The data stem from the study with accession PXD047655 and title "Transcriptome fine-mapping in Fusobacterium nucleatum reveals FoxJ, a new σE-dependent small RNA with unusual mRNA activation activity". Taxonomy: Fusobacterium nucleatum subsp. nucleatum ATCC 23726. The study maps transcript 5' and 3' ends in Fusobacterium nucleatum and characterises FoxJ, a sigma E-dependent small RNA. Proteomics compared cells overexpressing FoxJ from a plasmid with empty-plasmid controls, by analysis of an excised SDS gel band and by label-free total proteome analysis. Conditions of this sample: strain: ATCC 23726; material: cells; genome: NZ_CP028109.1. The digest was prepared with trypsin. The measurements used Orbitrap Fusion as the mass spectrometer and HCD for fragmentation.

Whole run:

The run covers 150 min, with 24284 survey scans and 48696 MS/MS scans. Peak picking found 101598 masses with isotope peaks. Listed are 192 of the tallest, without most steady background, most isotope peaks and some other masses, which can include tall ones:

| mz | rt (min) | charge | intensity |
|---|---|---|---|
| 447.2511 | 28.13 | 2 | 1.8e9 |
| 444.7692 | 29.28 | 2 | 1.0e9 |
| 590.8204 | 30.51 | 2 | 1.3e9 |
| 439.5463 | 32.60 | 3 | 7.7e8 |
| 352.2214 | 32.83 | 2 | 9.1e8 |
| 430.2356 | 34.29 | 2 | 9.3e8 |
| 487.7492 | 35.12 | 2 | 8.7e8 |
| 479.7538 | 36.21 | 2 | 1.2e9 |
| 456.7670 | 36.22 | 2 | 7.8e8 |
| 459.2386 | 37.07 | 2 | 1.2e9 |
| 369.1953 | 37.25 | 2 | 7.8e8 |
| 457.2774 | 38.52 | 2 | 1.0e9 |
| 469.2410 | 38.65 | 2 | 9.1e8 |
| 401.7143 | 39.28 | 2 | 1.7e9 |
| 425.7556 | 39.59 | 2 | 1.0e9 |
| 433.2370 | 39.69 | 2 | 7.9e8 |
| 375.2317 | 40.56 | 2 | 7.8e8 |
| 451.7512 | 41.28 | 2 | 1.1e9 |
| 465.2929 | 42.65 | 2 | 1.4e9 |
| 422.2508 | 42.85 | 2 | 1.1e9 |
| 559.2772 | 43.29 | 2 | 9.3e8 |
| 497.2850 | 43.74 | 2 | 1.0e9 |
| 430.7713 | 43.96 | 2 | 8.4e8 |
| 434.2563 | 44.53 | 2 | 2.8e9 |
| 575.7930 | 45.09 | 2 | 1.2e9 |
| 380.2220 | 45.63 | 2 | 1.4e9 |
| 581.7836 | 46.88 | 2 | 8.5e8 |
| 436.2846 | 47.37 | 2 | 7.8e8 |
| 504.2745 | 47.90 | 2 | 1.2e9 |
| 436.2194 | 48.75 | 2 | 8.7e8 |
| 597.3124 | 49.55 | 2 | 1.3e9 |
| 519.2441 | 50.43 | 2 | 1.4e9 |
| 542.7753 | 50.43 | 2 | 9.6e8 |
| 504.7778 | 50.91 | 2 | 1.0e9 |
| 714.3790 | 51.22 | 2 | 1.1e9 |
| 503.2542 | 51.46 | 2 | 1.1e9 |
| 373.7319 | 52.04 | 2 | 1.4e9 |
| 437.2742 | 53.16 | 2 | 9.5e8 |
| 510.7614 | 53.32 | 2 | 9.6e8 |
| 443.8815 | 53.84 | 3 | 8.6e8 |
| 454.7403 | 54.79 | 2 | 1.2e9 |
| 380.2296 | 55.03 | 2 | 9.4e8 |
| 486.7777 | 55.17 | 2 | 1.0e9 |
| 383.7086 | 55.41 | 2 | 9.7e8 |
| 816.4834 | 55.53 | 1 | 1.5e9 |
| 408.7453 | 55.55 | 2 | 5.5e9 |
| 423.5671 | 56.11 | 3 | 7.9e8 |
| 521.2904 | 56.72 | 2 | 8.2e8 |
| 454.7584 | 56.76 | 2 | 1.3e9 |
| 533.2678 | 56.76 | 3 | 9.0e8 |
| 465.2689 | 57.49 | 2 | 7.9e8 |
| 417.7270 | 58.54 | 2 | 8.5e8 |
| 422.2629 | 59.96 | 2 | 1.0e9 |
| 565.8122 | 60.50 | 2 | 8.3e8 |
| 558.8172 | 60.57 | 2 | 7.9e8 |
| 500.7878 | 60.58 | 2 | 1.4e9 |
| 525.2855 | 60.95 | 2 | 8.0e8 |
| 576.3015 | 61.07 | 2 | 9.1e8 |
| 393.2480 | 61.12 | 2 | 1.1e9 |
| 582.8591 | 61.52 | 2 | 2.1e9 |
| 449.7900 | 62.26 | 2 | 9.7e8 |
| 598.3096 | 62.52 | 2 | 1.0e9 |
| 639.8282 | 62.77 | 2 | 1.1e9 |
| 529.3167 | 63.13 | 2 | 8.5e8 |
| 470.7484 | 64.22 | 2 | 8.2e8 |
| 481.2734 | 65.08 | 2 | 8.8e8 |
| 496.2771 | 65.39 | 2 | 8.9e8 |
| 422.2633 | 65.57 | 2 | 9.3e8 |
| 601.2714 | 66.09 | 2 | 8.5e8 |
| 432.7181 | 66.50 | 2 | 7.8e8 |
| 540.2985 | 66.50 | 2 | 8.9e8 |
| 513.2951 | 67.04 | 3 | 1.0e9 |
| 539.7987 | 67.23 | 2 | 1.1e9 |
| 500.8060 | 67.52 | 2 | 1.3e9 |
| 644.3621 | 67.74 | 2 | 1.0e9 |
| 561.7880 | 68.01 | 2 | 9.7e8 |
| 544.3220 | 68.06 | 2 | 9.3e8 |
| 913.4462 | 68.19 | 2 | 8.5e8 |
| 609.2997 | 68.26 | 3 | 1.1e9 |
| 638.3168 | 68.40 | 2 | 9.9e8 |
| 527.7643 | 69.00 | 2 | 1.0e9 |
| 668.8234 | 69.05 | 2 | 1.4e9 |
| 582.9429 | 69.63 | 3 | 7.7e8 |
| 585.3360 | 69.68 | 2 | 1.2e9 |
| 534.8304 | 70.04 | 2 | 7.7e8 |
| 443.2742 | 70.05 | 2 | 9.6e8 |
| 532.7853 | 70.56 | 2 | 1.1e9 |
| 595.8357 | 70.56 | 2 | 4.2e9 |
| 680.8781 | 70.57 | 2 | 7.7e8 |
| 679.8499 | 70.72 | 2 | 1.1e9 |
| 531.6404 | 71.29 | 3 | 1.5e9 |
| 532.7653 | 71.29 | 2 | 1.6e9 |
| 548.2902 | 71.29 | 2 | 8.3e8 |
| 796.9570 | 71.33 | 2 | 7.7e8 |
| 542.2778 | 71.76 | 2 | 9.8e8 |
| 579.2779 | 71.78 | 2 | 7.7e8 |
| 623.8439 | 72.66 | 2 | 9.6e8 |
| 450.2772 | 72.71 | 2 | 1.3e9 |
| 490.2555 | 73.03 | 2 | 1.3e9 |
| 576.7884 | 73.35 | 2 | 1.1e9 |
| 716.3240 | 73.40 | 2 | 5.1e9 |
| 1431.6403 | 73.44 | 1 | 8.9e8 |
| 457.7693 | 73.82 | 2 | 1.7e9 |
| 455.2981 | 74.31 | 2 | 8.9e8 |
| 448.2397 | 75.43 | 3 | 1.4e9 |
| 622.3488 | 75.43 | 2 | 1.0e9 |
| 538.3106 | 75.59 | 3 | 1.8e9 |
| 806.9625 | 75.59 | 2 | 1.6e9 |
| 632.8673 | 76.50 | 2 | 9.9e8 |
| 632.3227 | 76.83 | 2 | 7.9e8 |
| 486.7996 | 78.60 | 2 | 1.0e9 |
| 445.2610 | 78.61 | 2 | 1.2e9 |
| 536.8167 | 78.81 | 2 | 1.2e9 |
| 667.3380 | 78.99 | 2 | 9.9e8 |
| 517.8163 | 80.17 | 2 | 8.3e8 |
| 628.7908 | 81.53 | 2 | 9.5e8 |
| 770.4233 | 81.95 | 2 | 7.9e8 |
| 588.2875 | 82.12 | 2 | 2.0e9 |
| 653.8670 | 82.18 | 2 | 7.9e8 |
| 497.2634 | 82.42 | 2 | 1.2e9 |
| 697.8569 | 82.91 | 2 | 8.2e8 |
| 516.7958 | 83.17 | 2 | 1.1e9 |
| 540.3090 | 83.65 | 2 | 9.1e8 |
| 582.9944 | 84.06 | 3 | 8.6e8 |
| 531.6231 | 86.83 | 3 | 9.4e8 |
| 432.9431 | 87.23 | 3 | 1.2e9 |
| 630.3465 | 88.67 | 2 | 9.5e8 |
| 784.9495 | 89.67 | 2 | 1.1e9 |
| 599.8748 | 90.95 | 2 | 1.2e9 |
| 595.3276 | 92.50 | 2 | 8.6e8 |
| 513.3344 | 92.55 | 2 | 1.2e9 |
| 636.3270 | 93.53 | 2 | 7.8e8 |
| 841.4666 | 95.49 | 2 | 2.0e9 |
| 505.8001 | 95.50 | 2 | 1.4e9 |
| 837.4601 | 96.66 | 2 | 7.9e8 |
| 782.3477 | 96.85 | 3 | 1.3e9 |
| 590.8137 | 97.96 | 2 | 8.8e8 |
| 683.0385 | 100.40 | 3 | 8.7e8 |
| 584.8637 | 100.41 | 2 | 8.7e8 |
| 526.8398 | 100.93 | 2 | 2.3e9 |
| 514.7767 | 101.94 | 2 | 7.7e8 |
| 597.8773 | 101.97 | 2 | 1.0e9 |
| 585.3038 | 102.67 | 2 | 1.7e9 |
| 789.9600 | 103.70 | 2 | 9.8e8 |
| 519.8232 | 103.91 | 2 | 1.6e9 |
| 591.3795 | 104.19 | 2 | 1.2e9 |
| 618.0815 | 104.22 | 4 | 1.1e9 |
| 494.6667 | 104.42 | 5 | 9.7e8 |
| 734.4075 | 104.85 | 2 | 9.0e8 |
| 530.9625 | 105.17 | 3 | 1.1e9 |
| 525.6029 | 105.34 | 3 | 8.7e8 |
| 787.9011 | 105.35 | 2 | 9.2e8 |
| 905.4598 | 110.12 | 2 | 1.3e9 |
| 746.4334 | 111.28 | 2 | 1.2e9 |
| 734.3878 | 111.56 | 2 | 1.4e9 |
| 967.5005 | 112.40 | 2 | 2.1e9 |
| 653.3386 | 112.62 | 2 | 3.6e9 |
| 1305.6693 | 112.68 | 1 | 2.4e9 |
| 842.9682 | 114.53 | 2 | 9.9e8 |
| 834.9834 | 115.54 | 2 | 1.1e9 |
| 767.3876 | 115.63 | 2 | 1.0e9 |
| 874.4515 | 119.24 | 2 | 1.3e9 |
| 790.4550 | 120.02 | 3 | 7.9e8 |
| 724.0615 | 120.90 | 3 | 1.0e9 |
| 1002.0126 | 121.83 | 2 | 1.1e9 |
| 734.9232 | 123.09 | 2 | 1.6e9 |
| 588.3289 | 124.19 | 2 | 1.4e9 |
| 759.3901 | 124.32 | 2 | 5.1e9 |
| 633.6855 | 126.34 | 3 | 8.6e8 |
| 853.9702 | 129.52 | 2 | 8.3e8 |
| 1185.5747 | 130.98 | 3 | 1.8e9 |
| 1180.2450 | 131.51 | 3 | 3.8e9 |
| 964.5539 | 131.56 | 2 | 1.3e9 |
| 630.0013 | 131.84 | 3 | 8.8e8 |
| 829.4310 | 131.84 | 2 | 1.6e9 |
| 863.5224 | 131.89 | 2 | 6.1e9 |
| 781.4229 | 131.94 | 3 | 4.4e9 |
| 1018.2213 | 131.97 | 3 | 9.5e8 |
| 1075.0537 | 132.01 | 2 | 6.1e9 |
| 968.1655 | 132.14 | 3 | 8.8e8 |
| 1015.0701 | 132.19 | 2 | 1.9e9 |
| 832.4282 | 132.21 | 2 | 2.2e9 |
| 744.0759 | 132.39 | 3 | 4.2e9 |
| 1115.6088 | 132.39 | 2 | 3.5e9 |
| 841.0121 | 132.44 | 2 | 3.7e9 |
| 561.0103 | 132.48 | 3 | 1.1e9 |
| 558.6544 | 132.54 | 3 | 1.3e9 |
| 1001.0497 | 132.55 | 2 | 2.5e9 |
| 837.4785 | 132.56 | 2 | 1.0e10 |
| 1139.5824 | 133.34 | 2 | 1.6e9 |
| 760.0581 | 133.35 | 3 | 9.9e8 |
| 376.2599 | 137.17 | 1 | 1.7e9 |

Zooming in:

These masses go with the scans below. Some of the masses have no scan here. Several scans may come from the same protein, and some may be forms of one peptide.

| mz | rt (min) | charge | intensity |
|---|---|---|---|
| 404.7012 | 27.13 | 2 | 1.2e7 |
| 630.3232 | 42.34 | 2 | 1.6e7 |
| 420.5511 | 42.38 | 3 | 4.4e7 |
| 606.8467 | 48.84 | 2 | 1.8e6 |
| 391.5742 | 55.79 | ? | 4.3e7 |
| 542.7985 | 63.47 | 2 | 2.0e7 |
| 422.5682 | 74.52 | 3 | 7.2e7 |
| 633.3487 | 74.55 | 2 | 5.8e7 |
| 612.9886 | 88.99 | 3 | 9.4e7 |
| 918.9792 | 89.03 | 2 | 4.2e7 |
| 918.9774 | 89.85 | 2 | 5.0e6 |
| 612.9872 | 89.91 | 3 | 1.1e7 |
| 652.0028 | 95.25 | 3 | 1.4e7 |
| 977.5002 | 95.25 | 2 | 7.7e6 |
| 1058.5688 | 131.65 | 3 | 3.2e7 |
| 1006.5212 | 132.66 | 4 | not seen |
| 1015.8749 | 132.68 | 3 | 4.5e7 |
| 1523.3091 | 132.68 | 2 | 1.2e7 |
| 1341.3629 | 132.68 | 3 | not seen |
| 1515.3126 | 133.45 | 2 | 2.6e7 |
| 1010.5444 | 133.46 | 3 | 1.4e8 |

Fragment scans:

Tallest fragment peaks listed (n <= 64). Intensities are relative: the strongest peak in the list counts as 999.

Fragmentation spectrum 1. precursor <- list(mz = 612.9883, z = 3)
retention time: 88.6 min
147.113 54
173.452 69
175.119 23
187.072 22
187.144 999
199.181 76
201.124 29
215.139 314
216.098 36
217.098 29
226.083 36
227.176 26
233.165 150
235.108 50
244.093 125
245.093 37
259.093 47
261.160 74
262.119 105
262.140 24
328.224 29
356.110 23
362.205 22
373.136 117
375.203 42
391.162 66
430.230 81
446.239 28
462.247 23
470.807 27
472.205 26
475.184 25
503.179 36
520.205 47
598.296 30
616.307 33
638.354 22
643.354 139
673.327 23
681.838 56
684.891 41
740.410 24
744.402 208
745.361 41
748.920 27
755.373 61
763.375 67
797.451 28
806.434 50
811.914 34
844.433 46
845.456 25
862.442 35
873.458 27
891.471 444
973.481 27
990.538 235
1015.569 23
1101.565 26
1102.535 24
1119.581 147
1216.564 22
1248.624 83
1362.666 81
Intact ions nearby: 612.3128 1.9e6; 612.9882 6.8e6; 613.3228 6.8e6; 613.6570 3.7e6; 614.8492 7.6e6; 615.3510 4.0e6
Peak assignments: 147.113 is y1 +K, 262.140 is y2 +D, 430.230 is y4 +PA, 643.354 is y6 +GR, 744.402 is y7 +T, 891.471 is y8 +F, 446.239 is y8(2+), 990.538 is y9 +V, 1119.581 is y10 +E, 1248.624 is y11 +E, 1362.666 is y12 +N, 681.838 is y12(2+), 755.373 is y13(2+) +F, 811.914 is y14(2+) +I, 215.139 is b2 +TI, 328.224 is b3 +I, 873.458 is y8-H2O, 1101.565 is y10-H2O, 616.307 is y11-NH3(2+), 673.327 is y12-NH3(2+), 187.144 is a2, 187.072 is int AD, 199.181 is int II-CO, 216.098 is int NE-CO, 226.083 is int NE-H2O, 227.176 is int II, 233.165 is int IF-CO, 244.093 is int NE, 259.093 is int EE, 261.160 is int IF, 262.119 is int FN, 373.136 is int NEE, 375.203 is int IFN, 391.162 is int FNE, 462.247 is int FTGR, 472.205 is int NEEV, 520.205 is int FNEE
What it could be: {"TIIFNEEVFTGRPADK": "secure, 99%"}

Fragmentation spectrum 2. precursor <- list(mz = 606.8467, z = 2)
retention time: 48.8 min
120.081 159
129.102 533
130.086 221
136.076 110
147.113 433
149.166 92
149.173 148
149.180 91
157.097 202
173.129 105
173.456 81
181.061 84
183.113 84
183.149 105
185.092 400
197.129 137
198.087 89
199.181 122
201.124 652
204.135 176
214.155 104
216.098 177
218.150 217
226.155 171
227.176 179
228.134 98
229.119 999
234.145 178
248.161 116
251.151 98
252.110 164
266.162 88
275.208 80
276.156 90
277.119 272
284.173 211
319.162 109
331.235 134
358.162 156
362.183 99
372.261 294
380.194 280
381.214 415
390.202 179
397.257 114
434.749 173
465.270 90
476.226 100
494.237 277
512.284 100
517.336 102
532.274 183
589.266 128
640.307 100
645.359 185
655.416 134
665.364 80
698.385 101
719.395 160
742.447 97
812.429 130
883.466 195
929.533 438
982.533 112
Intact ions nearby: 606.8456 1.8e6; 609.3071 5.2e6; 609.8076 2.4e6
Peak assignments: 147.113 is y1 +K, 275.208 is y2 +K, 517.336 is y4 +EI, 719.395 is y6 +SD, 929.533 is y8 +PI, 465.270 is y8(2+), 185.092 is b2 +SP, 381.214 is b4 +VP, 129.102 is y1-H2O, 130.086 is y1-NH3, 157.097 is a2, 358.162 is int DEI
What it could be: {"SPVPISDEIKK": "secure, 99%"}

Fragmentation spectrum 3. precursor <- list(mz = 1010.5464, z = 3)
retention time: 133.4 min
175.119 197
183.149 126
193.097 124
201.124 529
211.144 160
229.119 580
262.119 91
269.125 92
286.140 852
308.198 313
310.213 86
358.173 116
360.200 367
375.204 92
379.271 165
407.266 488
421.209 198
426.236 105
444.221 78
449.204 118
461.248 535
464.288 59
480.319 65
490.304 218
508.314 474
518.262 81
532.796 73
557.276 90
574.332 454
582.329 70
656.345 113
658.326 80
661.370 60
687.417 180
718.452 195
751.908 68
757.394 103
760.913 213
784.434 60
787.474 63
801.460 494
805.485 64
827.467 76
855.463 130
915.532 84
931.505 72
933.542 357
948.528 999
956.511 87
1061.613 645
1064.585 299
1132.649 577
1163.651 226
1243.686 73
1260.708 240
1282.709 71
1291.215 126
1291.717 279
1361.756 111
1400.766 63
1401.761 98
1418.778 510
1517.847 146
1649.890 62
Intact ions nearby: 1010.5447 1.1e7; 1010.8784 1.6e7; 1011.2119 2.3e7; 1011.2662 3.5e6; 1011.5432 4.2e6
Peak assignments: 175.119 is y1 +R, 360.200 is y3 +GQ, 461.248 is y4 +T, 574.332 is y5 +L, 687.417 is y6 +I, 801.460 is y7 +N, 948.528 is y8 +F, 1061.613 is y9 +I, 1132.649 is y10 +A, 1260.708 is y11 +Q, 1361.756 is y12 +T, 1418.778 is y13 +G, 1517.847 is y14 +V, 1291.215 is y24(2+), 229.119 is b2 +DL, 286.140 is b3 +G, 449.204 is b4 +Y, 855.463 is b8, 956.511 is b9 +T, 444.221 is y4-NH3, 784.434 is y7-NH3, 931.505 is y8-NH3, 1243.686 is y11-NH3, 1400.766 is y13-H2O, 1401.761 is y13-NH3, 1282.709 is y24-NH3(2+), 201.124 is a2, 421.209 is a4, 827.467 is a8, 183.149 is int PL-CO, 211.144 is int PL, 262.119 is int FN, 308.198 is int PPL, 310.213 is int PLV, 358.173 is int GTQA, 375.204 is int IFN, 407.266 is int PPLV, 426.236 is int PLSQ, 508.314 is int PPLVT, 557.276 is int PLSQM, 656.345 is int PLSQMV, 1291.717 is y24(2+) iso1
What it could be: {"DLGYPPLVTPLSQMVGTQAIFNILTGQR": "secure, 99%"}

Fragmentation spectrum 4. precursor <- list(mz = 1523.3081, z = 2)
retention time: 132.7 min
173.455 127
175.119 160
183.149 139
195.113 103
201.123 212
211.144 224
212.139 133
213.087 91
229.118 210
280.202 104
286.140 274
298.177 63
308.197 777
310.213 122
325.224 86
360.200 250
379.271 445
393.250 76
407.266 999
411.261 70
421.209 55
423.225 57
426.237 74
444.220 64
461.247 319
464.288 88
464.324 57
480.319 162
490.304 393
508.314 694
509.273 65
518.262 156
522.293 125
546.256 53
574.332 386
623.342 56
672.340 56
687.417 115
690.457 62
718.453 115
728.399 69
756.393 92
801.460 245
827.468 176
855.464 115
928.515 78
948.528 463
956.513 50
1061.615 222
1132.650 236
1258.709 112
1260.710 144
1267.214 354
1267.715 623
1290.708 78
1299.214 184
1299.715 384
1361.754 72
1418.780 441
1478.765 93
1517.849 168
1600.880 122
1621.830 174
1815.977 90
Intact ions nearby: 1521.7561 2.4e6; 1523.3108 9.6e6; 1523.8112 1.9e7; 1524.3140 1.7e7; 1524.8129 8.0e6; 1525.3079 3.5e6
Relative to scan 3, this peptide measures about 15.98 Da heavier. The peaks in common include that scan's y7, y8, y9, y10, y11, y12, y13 and y14. Moved by the same mass, divided by the ion's charge: scan 3's y24(2+) to 1299.214.
Peak assignments: 175.119 is y1 +R, 360.200 is y3 +GQ, 461.247 is y4 +T, 574.332 is y5 +L, 687.417 is y6 +I, 801.460 is y7 +N, 948.528 is y8 +F, 1061.615 is y9 +I, 1132.650 is y10 +A, 1260.710 is y11 +Q, 1361.754 is y12 +T, 1418.780 is y13 +G, 1517.849 is y14 +V, 1299.214 is y24(2+), 229.118 is b2 +DL, 286.140 is b3 +G, 546.256 is b5 +YP, 756.393 is b7 +PL, 855.464 is b8 +V, 956.513 is b9 +T, 444.220 is y4-NH3, 1600.880 is y15-CH4SO, 1815.977 is y17-CH4SO, 1267.214 is y24-CH4SO(2+), 1290.708 is y24-NH3(2+), 201.123 is a2, 518.262 is a5, 728.399 is a7, 827.468 is a8, 928.515 is a9, 298.177 is int VTP, 308.197 is int PPL, 310.213 is int PLV, 407.266 is int PPLV, 411.261 is int PLVT, 426.237 is int PLSQ, 508.314 is int PPLVT, 672.340 is int PLSQM[Oxidation]V, 1267.715 is y24-CH4SO(2+) iso1, 1299.715 is y24(2+) iso1
What it could be: {"DLGYPPLVTPLSQM[Oxidation]VGTQAIFNILTGQR": "secure, 99%"}

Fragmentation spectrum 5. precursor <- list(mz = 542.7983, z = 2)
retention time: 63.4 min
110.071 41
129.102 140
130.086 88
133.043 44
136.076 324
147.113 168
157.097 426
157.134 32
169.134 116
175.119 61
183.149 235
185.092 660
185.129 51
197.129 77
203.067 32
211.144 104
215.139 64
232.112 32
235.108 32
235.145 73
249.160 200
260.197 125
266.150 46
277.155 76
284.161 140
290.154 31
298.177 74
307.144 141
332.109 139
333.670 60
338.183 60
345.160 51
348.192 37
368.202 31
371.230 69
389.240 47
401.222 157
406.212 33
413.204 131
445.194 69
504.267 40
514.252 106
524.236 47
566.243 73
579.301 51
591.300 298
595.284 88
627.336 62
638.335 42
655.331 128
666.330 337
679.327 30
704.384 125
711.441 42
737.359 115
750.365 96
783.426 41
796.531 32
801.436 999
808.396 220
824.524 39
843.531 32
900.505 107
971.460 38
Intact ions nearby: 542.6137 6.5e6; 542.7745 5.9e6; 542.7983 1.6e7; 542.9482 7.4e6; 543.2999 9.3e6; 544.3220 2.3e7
Compared with scan 2, this peptide measures about 128.10 Da lighter. The peaks in common include scan 2's b2 and y1. Shifted by that mass, divided by the ion's charge: that scan's y4 to 389.240 (y3 here), y6 to 591.300 (y5 here), y8 to 801.436 (y7 here), y8(2+) to 401.222 (y7(2+) here).
Peak assignments: 147.113 is y1 +K, 260.197 is y2 +I, 389.240 is y3 +E, 504.267 is y4 +D, 591.300 is y5 +S, 704.384 is y6 +I, 801.436 is y7 +P, 401.222 is y7(2+), 900.505 is y8 +V, 185.092 is b2 +SP, 284.161 is b3 +V, 129.102 is y1-H2O, 130.086 is y1-NH3, 371.230 is y3-H2O, 783.426 is y7-H2O, 266.150 is b3-H2O, 157.097 is a2, 169.134 is int PV-CO, 183.149 is int PI-CO, 197.129 is int PV, 203.067 is int SD, 211.144 is int PI, 298.177 is int PIS, 332.109 is int SDE, 413.204 is int PISD, 445.194 is int ISDE, 655.331 is int PISDEI
What it could be: {"SPVPISDEIK": "secure, 99%"}
Further peaks fit a co-eluting peptide: LYAAAGAEYR (2+), giving 175.119 is y1, 277.155 is b2, 338.183 is y2, 348.192 is b3, 595.284 is y5, 737.359 is y7, 808.396 is y8, 971.460 is y9

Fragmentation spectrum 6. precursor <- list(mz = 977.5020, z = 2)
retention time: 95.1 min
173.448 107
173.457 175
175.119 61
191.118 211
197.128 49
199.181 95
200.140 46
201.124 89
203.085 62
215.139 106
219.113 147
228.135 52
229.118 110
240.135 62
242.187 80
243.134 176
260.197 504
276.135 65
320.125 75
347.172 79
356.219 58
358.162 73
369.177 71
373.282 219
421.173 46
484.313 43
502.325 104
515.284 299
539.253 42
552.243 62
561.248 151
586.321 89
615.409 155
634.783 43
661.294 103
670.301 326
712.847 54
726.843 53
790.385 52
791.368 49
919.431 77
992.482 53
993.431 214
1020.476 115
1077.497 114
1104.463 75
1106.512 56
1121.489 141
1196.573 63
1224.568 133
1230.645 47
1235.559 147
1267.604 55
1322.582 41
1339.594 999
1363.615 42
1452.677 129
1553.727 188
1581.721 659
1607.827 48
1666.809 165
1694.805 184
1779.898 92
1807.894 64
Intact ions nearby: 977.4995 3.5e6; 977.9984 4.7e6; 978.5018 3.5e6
Peak assignments: 260.197 is y2 +LK, 373.282 is y3 +L, 502.325 is y4 +E, 615.409 is y5 +L, 1607.827 is y14, 219.113 is b2 +AF, 347.172 is b3 +Q, 790.385 is b7, 919.431 is b8 +E, 1020.476 is b9 +T, 1077.497 is b10 +G, 539.253 is b10(2+), 1224.568 is b11 +F, 1339.594 is b12 +D, 670.301 is b12(2+), 1452.677 is b13 +L, 726.843 is b13(2+), 1581.721 is b14 +E, 791.368 is b14(2+), 1694.805 is b15 +L, 1807.894 is b16 +L, 242.187 is y2-H2O, 484.313 is y4-H2O, 661.294 is b12-H2O(2+), 191.118 is a2, 992.482 is a9, 1196.573 is a11, 1553.727 is a14, 1666.809 is a15, 1779.898 is a16, 201.124 is int DL-CO, 215.139 is int LE-CO, 229.118 is int DL, 243.134 is int LE, 276.135 is int FQ, 320.125 is int GFD, 356.219 is int LEL, 358.162 is int DLE, 421.173 is int TGFD
What it could be: {"AFQGTERETGFDLELLK": "secure, 99%"}

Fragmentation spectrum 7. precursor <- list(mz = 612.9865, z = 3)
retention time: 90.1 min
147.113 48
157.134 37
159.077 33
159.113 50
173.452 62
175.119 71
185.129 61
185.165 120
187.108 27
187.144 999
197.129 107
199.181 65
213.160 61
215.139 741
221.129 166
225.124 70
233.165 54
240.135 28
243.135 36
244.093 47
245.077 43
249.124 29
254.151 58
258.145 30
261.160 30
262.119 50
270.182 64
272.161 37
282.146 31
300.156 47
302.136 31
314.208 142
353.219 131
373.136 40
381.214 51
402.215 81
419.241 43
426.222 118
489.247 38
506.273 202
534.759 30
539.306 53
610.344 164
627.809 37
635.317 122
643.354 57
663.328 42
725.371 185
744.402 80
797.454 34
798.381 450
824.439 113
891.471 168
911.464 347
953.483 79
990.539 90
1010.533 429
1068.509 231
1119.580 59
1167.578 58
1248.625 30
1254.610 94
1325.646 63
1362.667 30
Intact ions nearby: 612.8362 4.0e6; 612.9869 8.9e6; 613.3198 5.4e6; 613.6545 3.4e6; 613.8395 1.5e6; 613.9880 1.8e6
Same precursor as scan 1, but 2 min later. The peaks in common include scan 1's y1, y6, y7, y8, y9, y10, y11 and y12.
Peak assignments: 147.113 is y1 +K, 643.354 is y6, 744.402 is y7 +T, 891.471 is y8 +F, 990.539 is y9 +V, 1119.580 is y10 +E, 1248.625 is y11 +E, 1362.667 is y12 +N, 215.139 is b2 +TI, 197.129 is b2-H2O, 187.144 is a2, 373.136 is int NEE
What it could be: {"TIIFNEEVFTGRPADK": "secure, 99%"}

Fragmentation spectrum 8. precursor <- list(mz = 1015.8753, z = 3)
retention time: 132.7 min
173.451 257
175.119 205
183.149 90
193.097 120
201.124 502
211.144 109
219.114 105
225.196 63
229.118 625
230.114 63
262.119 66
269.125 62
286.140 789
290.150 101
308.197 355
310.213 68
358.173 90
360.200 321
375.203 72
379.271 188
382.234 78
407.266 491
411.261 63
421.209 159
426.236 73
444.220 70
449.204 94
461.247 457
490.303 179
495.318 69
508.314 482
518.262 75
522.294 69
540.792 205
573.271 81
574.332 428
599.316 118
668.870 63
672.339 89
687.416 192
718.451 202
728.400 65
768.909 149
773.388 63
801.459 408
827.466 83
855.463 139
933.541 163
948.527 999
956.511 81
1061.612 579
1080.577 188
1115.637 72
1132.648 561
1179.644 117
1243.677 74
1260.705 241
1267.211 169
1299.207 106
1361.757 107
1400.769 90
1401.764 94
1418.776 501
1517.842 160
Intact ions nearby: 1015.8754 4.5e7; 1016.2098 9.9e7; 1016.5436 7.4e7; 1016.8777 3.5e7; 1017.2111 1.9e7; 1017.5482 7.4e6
The same neutral mass as scan 4, at another charge and at about the same time. Shared peaks include scan 4's y8, y9, y10, y11, y12, y13, y14 and y24(2+).
Peak assignments: 175.119 is y1 +R, 360.200 is y3 +GQ, 461.247 is y4 +T, 574.332 is y5 +L, 687.416 is y6 +I, 801.459 is y7 +N, 948.527 is y8 +F, 1061.612 is y9 +I, 1132.648 is y10 +A, 1260.705 is y11 +Q, 1361.757 is y12 +T, 1418.776 is y13 +G, 1517.842 is y14 +V, 1299.207 is y24(2+), 229.118 is b2 +DL, 286.140 is b3 +G, 449.204 is b4 +Y, 855.463 is b8, 956.511 is b9 +T, 444.220 is y4-NH3, 1243.677 is y11-NH3, 1400.769 is y13-H2O, 1267.211 is y24-CH4SO(2+), 201.124 is a2, 421.209 is a4, 827.466 is a8, 183.149 is int PL-CO, 211.144 is int PL, 230.114 is int TQ, 262.119 is int FN, 308.197 is int PPL, 310.213 is int PLV, 358.173 is int GTQA, 375.203 is int IFN, 407.266 is int PPLV, 411.261 is int PLVT, 426.236 is int PLSQ, 508.314 is int PPLVT, 573.271 is int PLSQM[Oxidation], 672.339 is int PLSQM[Oxidation]V, 1401.764 is y13-H2O iso1
What it could be: {"DLGYPPLVTPLSQM[Oxidation]VGTQAIFNILTGQR": "secure, 99%"}

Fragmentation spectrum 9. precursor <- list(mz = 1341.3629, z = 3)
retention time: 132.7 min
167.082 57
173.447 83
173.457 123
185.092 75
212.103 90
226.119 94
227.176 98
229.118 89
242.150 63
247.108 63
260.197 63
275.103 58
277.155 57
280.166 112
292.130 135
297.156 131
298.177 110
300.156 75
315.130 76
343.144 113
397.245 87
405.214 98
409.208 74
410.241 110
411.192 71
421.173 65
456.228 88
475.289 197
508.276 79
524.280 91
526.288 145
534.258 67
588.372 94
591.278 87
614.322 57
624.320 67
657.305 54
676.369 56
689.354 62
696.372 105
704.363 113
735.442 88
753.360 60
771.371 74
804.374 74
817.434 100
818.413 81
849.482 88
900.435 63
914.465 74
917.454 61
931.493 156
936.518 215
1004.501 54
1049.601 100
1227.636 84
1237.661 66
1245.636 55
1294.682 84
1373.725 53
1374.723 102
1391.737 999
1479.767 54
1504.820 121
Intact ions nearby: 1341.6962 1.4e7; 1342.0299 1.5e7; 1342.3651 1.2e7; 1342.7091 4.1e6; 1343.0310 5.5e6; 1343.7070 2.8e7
Peak assignments: 260.197 is y2 +LK, 475.289 is y4 +SQ, 588.372 is y5 +L, 735.442 is y6 +F, 849.482 is y7 +N, 936.518 is y8 +S, 1049.601 is y9 +L, 1237.661 is y11 +GM, 1294.682 is y12 +G, 1391.737 is y13 +P, 696.372 is y13(2+), 1504.820 is y14 +L, 277.155 is b2 +YL, 405.214 is b3 +Q, 534.258 is b4 +E, 591.278 is b5 +G, 704.363 is b6 +I, 931.493 is b8 +LN, 1227.636 is b11 +PQA, 1373.725 is y13-H2O, 1374.723 is y13-NH3, 914.465 is b8-NH3, 676.369 is a6, 167.082 is int PS-H2O, 185.092 is int PS, 212.103 is int NP, 226.119 is int PQ, 227.176 is int IL, 229.118 is int VE, 242.150 is int LQ, 280.166 is int PSI-H2O, 292.130 is int YQ, 297.156 is int PQA, 298.177 is int PSI, 300.156 is int EGI, 315.130 is int QEG, 343.144 is int PGGM, 397.245 is int PSIV, 410.241 is int PQAL, 421.173 is int EYQ, 456.228 is int PGGML, 526.288 is int PSIVE, 689.354 is int PSIVEY
What it could be: {"YLQEGILNPQALMTEPSIVEYQLPGGMLSNFLSQLK": "secure, 99%"}

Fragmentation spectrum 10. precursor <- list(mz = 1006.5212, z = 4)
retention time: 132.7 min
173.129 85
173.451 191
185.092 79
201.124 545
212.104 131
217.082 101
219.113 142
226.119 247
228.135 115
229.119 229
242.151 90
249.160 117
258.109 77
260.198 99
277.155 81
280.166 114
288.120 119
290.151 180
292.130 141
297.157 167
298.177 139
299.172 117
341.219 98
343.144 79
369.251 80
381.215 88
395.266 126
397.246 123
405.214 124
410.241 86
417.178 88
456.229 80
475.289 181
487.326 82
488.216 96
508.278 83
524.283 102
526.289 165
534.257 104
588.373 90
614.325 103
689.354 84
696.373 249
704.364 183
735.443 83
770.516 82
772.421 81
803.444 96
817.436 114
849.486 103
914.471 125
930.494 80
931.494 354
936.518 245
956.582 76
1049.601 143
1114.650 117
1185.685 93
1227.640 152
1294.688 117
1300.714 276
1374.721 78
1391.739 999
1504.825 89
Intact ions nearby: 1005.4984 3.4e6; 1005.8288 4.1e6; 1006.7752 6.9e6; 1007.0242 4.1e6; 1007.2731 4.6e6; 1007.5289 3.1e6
Peak assignments: 260.198 is y2 +LK, 475.289 is y4 +SQ, 588.373 is y5 +L, 735.443 is y6 +F, 849.486 is y7 +N, 936.518 is y8 +S, 1049.601 is y9 +L, 1294.688 is y12 +GGM, 1391.739 is y13 +P, 696.373 is y13(2+), 1504.825 is y14 +L, 277.155 is b2 +YL, 405.214 is b3 +Q, 534.257 is b4 +E, 704.364 is b6 +GI, 931.494 is b8 +LN, 1227.640 is b11 +PQA, 1374.721 is y13-NH3, 914.471 is b8-NH3, 249.160 is a2, 173.129 is int SI-CO, 185.092 is int PS, 201.124 is int SI, 212.104 is int NP, 226.119 is int PQ, 228.135 is int LN, 229.119 is int VE, 242.151 is int LQ, 258.109 is int QE, 280.166 is int PSI-H2O, 292.130 is int YQ, 297.157 is int PQA, 298.177 is int PSI, 341.219 is int ILN, 343.144 is int PGGM, 397.246 is int PSIV, 410.241 is int PQAL, 456.229 is int PGGML, 526.289 is int PSIVE, 689.354 is int PSIVEY
What it could be: {"YLQEGILNPQALMTEPSIVEYQLPGGMLSNFLSQLK with an M+1 precursor": "probable, 85%"}

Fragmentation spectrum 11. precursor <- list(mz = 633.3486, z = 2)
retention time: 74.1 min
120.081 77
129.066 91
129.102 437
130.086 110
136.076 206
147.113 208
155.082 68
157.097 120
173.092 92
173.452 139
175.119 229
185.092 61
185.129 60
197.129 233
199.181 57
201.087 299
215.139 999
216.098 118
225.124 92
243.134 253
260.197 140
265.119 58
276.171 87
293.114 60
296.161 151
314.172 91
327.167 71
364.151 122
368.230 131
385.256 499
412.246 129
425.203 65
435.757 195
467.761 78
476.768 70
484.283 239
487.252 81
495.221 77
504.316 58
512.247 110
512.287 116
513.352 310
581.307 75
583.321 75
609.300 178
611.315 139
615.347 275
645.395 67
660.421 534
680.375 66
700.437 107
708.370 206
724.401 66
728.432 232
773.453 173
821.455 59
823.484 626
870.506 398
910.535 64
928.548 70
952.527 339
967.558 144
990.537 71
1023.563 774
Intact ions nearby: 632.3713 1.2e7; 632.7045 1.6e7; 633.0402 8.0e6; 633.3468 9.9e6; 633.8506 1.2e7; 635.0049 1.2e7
Peak assignments: 175.119 is y1 +R, 385.256 is y3 +PI, 513.352 is y4 +K, 660.421 is y5 +F, 823.484 is y6 +Y, 412.246 is y6(2+), 952.527 is y7 +E, 476.768 is y7(2+), 1023.563 is y8 +A, 512.287 is y8(2+), 243.134 is b2 +EI, 314.172 is b3 +A, 368.230 is y3-NH3, 467.761 is y7-H2O(2+), 225.124 is b2-H2O, 296.161 is b3-H2O, 425.203 is b4-H2O, 215.139 is a2, 173.092 is int AE-CO, 185.129 is int IA, 201.087 is int AE, 265.119 is int EY-CO, 276.171 is int FK, 293.114 is int EY, 364.151 is int AEY, 120.081 is imm F, 136.076 is imm Y
What it could be: {"EIAEYFKPIR": "secure, 99%"}
Further peaks fit a co-eluting peptide: KLGTSQILSPPGATNAVIK (3+), giving 147.113 is y1, 260.197 is y2, 615.347 is b6, 645.395 is y6, 728.432 is b7, 773.453 is y8, 870.506 is y9, 928.548 is b9, 967.558 is y10

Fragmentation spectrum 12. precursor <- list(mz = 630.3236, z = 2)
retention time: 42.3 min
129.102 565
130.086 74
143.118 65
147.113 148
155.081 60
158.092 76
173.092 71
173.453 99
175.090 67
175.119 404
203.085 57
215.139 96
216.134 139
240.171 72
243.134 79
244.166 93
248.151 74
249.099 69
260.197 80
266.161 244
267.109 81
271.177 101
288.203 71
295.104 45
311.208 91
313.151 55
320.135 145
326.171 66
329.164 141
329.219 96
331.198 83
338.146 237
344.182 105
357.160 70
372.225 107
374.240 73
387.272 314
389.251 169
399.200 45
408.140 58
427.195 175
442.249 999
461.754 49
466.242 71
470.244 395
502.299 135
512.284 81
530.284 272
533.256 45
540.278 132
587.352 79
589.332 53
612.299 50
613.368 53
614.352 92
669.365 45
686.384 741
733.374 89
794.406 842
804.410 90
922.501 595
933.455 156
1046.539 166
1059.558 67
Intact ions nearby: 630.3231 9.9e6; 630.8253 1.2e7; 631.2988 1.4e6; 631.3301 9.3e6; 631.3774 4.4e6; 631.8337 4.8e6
Peak assignments: 175.119 is y1 +R, 288.203 is y2 +L, 387.272 is y3 +V, 502.299 is y4 +D, 794.406 is y6 +YE, 922.501 is y7 +K, 461.754 is y7(2+), 1059.558 is y8 +H, 530.284 is y8(2+), 338.146 is b3 +AEH, 466.242 is b4 +K, 158.092 is y1-NH3, 271.177 is y2-NH3, 320.135 is b3-H2O, 173.092 is a2, 408.140 is int YED
What it could be: {"AEHKYEDVLR": "secure, 99%"}

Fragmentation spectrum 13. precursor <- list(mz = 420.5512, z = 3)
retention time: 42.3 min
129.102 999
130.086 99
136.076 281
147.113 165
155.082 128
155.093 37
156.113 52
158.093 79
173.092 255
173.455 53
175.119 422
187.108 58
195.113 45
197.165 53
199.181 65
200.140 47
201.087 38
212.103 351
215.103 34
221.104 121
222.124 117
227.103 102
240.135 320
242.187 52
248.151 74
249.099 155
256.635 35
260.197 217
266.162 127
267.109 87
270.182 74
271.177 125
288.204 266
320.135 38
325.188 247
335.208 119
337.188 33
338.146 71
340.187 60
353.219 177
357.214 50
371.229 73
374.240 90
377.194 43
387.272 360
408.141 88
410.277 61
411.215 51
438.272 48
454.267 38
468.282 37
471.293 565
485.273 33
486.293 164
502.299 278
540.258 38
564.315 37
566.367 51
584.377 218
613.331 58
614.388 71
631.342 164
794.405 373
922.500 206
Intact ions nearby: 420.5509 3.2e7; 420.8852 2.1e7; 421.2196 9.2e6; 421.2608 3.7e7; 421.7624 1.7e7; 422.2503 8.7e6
The same neutral mass as scan 12, in a different charge state and at about the same time. Shared peaks include that scan's b3, y1, y2, y3, y4, y6 and y7.
Peak assignments: 175.119 is y1 +R, 288.204 is y2 +L, 387.272 is y3 +V, 502.299 is y4 +D, 631.342 is y5 +E, 794.405 is y6 +Y, 922.500 is y7 +K, 201.087 is b2 +AE, 338.146 is b3 +H, 158.093 is y1-NH3, 271.177 is y2-NH3, 485.273 is y4-NH3, 613.331 is y5-H2O, 320.135 is b3-H2O, 173.092 is a2, 408.141 is int YED, 136.076 is imm Y
What it could be: {"AEHKYEDVLR": "secure, 99%"}

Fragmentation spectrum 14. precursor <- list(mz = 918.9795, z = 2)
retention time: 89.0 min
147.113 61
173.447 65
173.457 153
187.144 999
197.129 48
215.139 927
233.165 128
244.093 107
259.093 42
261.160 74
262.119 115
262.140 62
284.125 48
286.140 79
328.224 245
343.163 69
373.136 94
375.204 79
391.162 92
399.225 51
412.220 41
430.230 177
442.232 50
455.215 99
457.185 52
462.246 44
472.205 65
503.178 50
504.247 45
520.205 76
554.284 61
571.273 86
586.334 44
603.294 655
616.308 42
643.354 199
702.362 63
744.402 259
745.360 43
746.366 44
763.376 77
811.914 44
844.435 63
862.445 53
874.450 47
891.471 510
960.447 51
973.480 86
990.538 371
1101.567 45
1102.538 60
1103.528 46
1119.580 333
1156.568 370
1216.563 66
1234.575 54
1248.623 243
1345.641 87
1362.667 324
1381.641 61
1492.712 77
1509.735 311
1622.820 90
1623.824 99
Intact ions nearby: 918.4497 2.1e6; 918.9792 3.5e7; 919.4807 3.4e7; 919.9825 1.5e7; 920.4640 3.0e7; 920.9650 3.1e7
Same neutral mass as scan 1, in a different charge state and at about the same time. The peaks in common include that scan's y6, y7, y8, y9, y10, y11, y12 and y14(2+).
Peak assignments: 147.113 is y1 +K, 262.140 is y2 +D, 430.230 is y4 +PA, 586.334 is y5 +R, 643.354 is y6 +G, 744.402 is y7 +T, 891.471 is y8 +F, 990.538 is y9 +V, 1119.580 is y10 +E, 1248.623 is y11 +E, 1362.667 is y12 +N, 1509.735 is y13 +F, 1622.820 is y14 +I, 811.914 is y14(2+), 215.139 is b2 +TI, 328.224 is b3 +I, 412.220 is y4-H2O, 874.450 is y8-NH3, 1101.567 is y10-H2O, 616.308 is y11-NH3(2+), 1345.641 is y12-NH3, 1492.712 is y13-NH3, 746.366 is y13-H2O(2+), 197.129 is b2-H2O, 187.144 is a2, 233.165 is int IF-CO, 244.093 is int NE, 259.093 is int EE, 261.160 is int IF, 262.119 is int FN, 284.125 is int PAD, 373.136 is int NEE, 375.204 is int IFN, 391.162 is int FNE, 462.246 is int FTGR, 472.205 is int NEEV, 504.247 is int IFNE, 520.205 is int FNEE, 1623.824 is y14 iso1
What it could be: {"TIIFNEEVFTGRPADK": "secure, 99%"}

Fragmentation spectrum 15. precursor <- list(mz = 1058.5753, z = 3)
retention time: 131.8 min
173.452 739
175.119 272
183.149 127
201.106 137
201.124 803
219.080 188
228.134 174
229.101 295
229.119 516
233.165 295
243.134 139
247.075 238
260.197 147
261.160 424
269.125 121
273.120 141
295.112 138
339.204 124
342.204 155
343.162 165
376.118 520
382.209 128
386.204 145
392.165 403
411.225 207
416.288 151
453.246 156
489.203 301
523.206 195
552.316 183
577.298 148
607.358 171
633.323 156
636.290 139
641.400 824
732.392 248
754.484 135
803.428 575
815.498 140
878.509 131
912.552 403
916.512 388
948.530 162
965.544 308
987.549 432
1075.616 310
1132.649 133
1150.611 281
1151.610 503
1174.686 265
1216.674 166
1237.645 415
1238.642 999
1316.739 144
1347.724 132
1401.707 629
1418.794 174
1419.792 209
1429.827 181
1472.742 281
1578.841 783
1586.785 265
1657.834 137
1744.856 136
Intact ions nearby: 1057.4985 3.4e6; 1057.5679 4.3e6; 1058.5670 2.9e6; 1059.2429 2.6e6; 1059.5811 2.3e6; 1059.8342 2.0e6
Compared with scan 8, the neutral mass is about 128.10 Da heavier. Recurring here: scan 8's y1, y8, y10 and y13. Moved by the same mass: that scan's b4 to 577.298 (b5 here).
Peak assignments: 175.119 is y1 +R, 948.530 is y8, 1132.649 is y10 +AI, 1418.794 is y13 +GTQ, 577.298 is b5, 386.204 is b7(2+) +PP, 339.204 is b3-H2O, 965.544 is b9-H2O, 1419.792 is y13 iso1
What it could be: {"KDLGYPPLVTPLSQM[Oxidation]VGTQAIFNILTGQR": "uncertain, 60%"}

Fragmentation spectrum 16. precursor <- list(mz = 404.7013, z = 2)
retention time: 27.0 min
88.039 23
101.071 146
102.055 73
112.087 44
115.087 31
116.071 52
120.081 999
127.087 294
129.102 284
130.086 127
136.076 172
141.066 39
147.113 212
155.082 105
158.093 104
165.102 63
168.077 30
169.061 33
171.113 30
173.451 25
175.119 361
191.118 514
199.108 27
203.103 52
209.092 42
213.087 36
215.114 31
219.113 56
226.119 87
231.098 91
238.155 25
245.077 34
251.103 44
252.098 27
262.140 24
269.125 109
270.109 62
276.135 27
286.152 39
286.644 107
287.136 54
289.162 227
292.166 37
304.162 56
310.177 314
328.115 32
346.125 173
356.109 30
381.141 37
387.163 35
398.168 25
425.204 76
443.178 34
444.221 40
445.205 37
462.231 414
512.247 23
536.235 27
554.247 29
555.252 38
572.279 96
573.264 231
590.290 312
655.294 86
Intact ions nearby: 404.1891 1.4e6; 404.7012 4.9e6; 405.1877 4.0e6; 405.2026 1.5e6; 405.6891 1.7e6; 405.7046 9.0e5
Peak assignments: 175.119 is y1 +R, 304.162 is y2 +E, 462.231 is y4 +GT, 590.290 is y5 +Q, 219.113 is b2 +AF, 158.093 is y1-NH3, 286.152 is y2-H2O, 287.136 is y2-NH3, 444.221 is y4-H2O, 445.205 is y4-NH3, 572.279 is y5-H2O, 573.264 is y5-NH3, 286.644 is y5-H2O(2+), 387.163 is b4-NH3, 191.118 is a2, 203.103 is int TE-CO, 213.087 is int TE-H2O, 231.098 is int TE, 276.135 is int FQ, 101.071 is imm Q, 102.055 is imm E, 112.087 is imm R-NH3, 120.081 is imm F
What it could be: {"AFQGTER": "favoured, 65%"}

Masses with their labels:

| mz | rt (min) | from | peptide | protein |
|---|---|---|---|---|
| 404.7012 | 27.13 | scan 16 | AFQGTER (uncertain) | oadA, if the peptide is right |
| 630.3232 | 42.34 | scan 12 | AEHKYEDVLR | oadA |
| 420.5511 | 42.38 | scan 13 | AEHKYEDVLR | oadA |
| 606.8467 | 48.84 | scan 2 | SPVPISDEIKK | oadA |
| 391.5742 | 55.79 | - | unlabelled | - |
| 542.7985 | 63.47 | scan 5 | SPVPISDEIK | oadA |
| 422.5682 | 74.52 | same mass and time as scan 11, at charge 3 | EIAEYFKPIR | oadA |
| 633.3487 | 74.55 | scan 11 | EIAEYFKPIR | oadA |
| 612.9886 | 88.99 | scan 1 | TIIFNEEVFTGRPADK | oadA |
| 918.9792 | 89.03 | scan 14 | TIIFNEEVFTGRPADK | oadA |
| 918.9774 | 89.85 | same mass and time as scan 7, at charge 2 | TIIFNEEVFTGRPADK | oadA |
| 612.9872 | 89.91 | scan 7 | TIIFNEEVFTGRPADK | oadA |
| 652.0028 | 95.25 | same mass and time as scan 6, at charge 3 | AFQGTERETGFDLELLK | oadA |
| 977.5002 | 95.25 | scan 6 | AFQGTERETGFDLELLK | oadA |
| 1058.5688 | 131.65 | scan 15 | KDLGYPPLVTPLSQM[Oxidation]VGTQAIFNILTGQR (uncertain) | oadA, if the peptide is right |
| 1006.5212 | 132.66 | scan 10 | YLQEGILNPQALMTEPSIVEYQLPGGMLSNFLSQLK with an M+1 precursor | oadA |
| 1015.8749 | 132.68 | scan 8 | DLGYPPLVTPLSQM[Oxidation]VGTQAIFNILTGQR | oadA |
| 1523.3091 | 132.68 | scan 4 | DLGYPPLVTPLSQM[Oxidation]VGTQAIFNILTGQR | oadA |
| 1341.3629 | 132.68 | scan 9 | YLQEGILNPQALMTEPSIVEYQLPGGMLSNFLSQLK | oadA |
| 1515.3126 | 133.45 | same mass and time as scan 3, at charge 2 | DLGYPPLVTPLSQMVGTQAIFNILTGQR | oadA |
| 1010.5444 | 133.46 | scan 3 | DLGYPPLVTPLSQMVGTQAIFNILTGQR | oadA |

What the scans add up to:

- Scans 1, 2, 3, 4, 5, 6, 7, 8, 9, 10, 11, 12, 13 and 14: 8 peptides of HMGL-like protein (oadA, D5RB19). These scans cover residues 248-274, 277-312, 316-325, 333-360 and 379-405 of its 448 residues. Scans 15 and 16 may belong here too.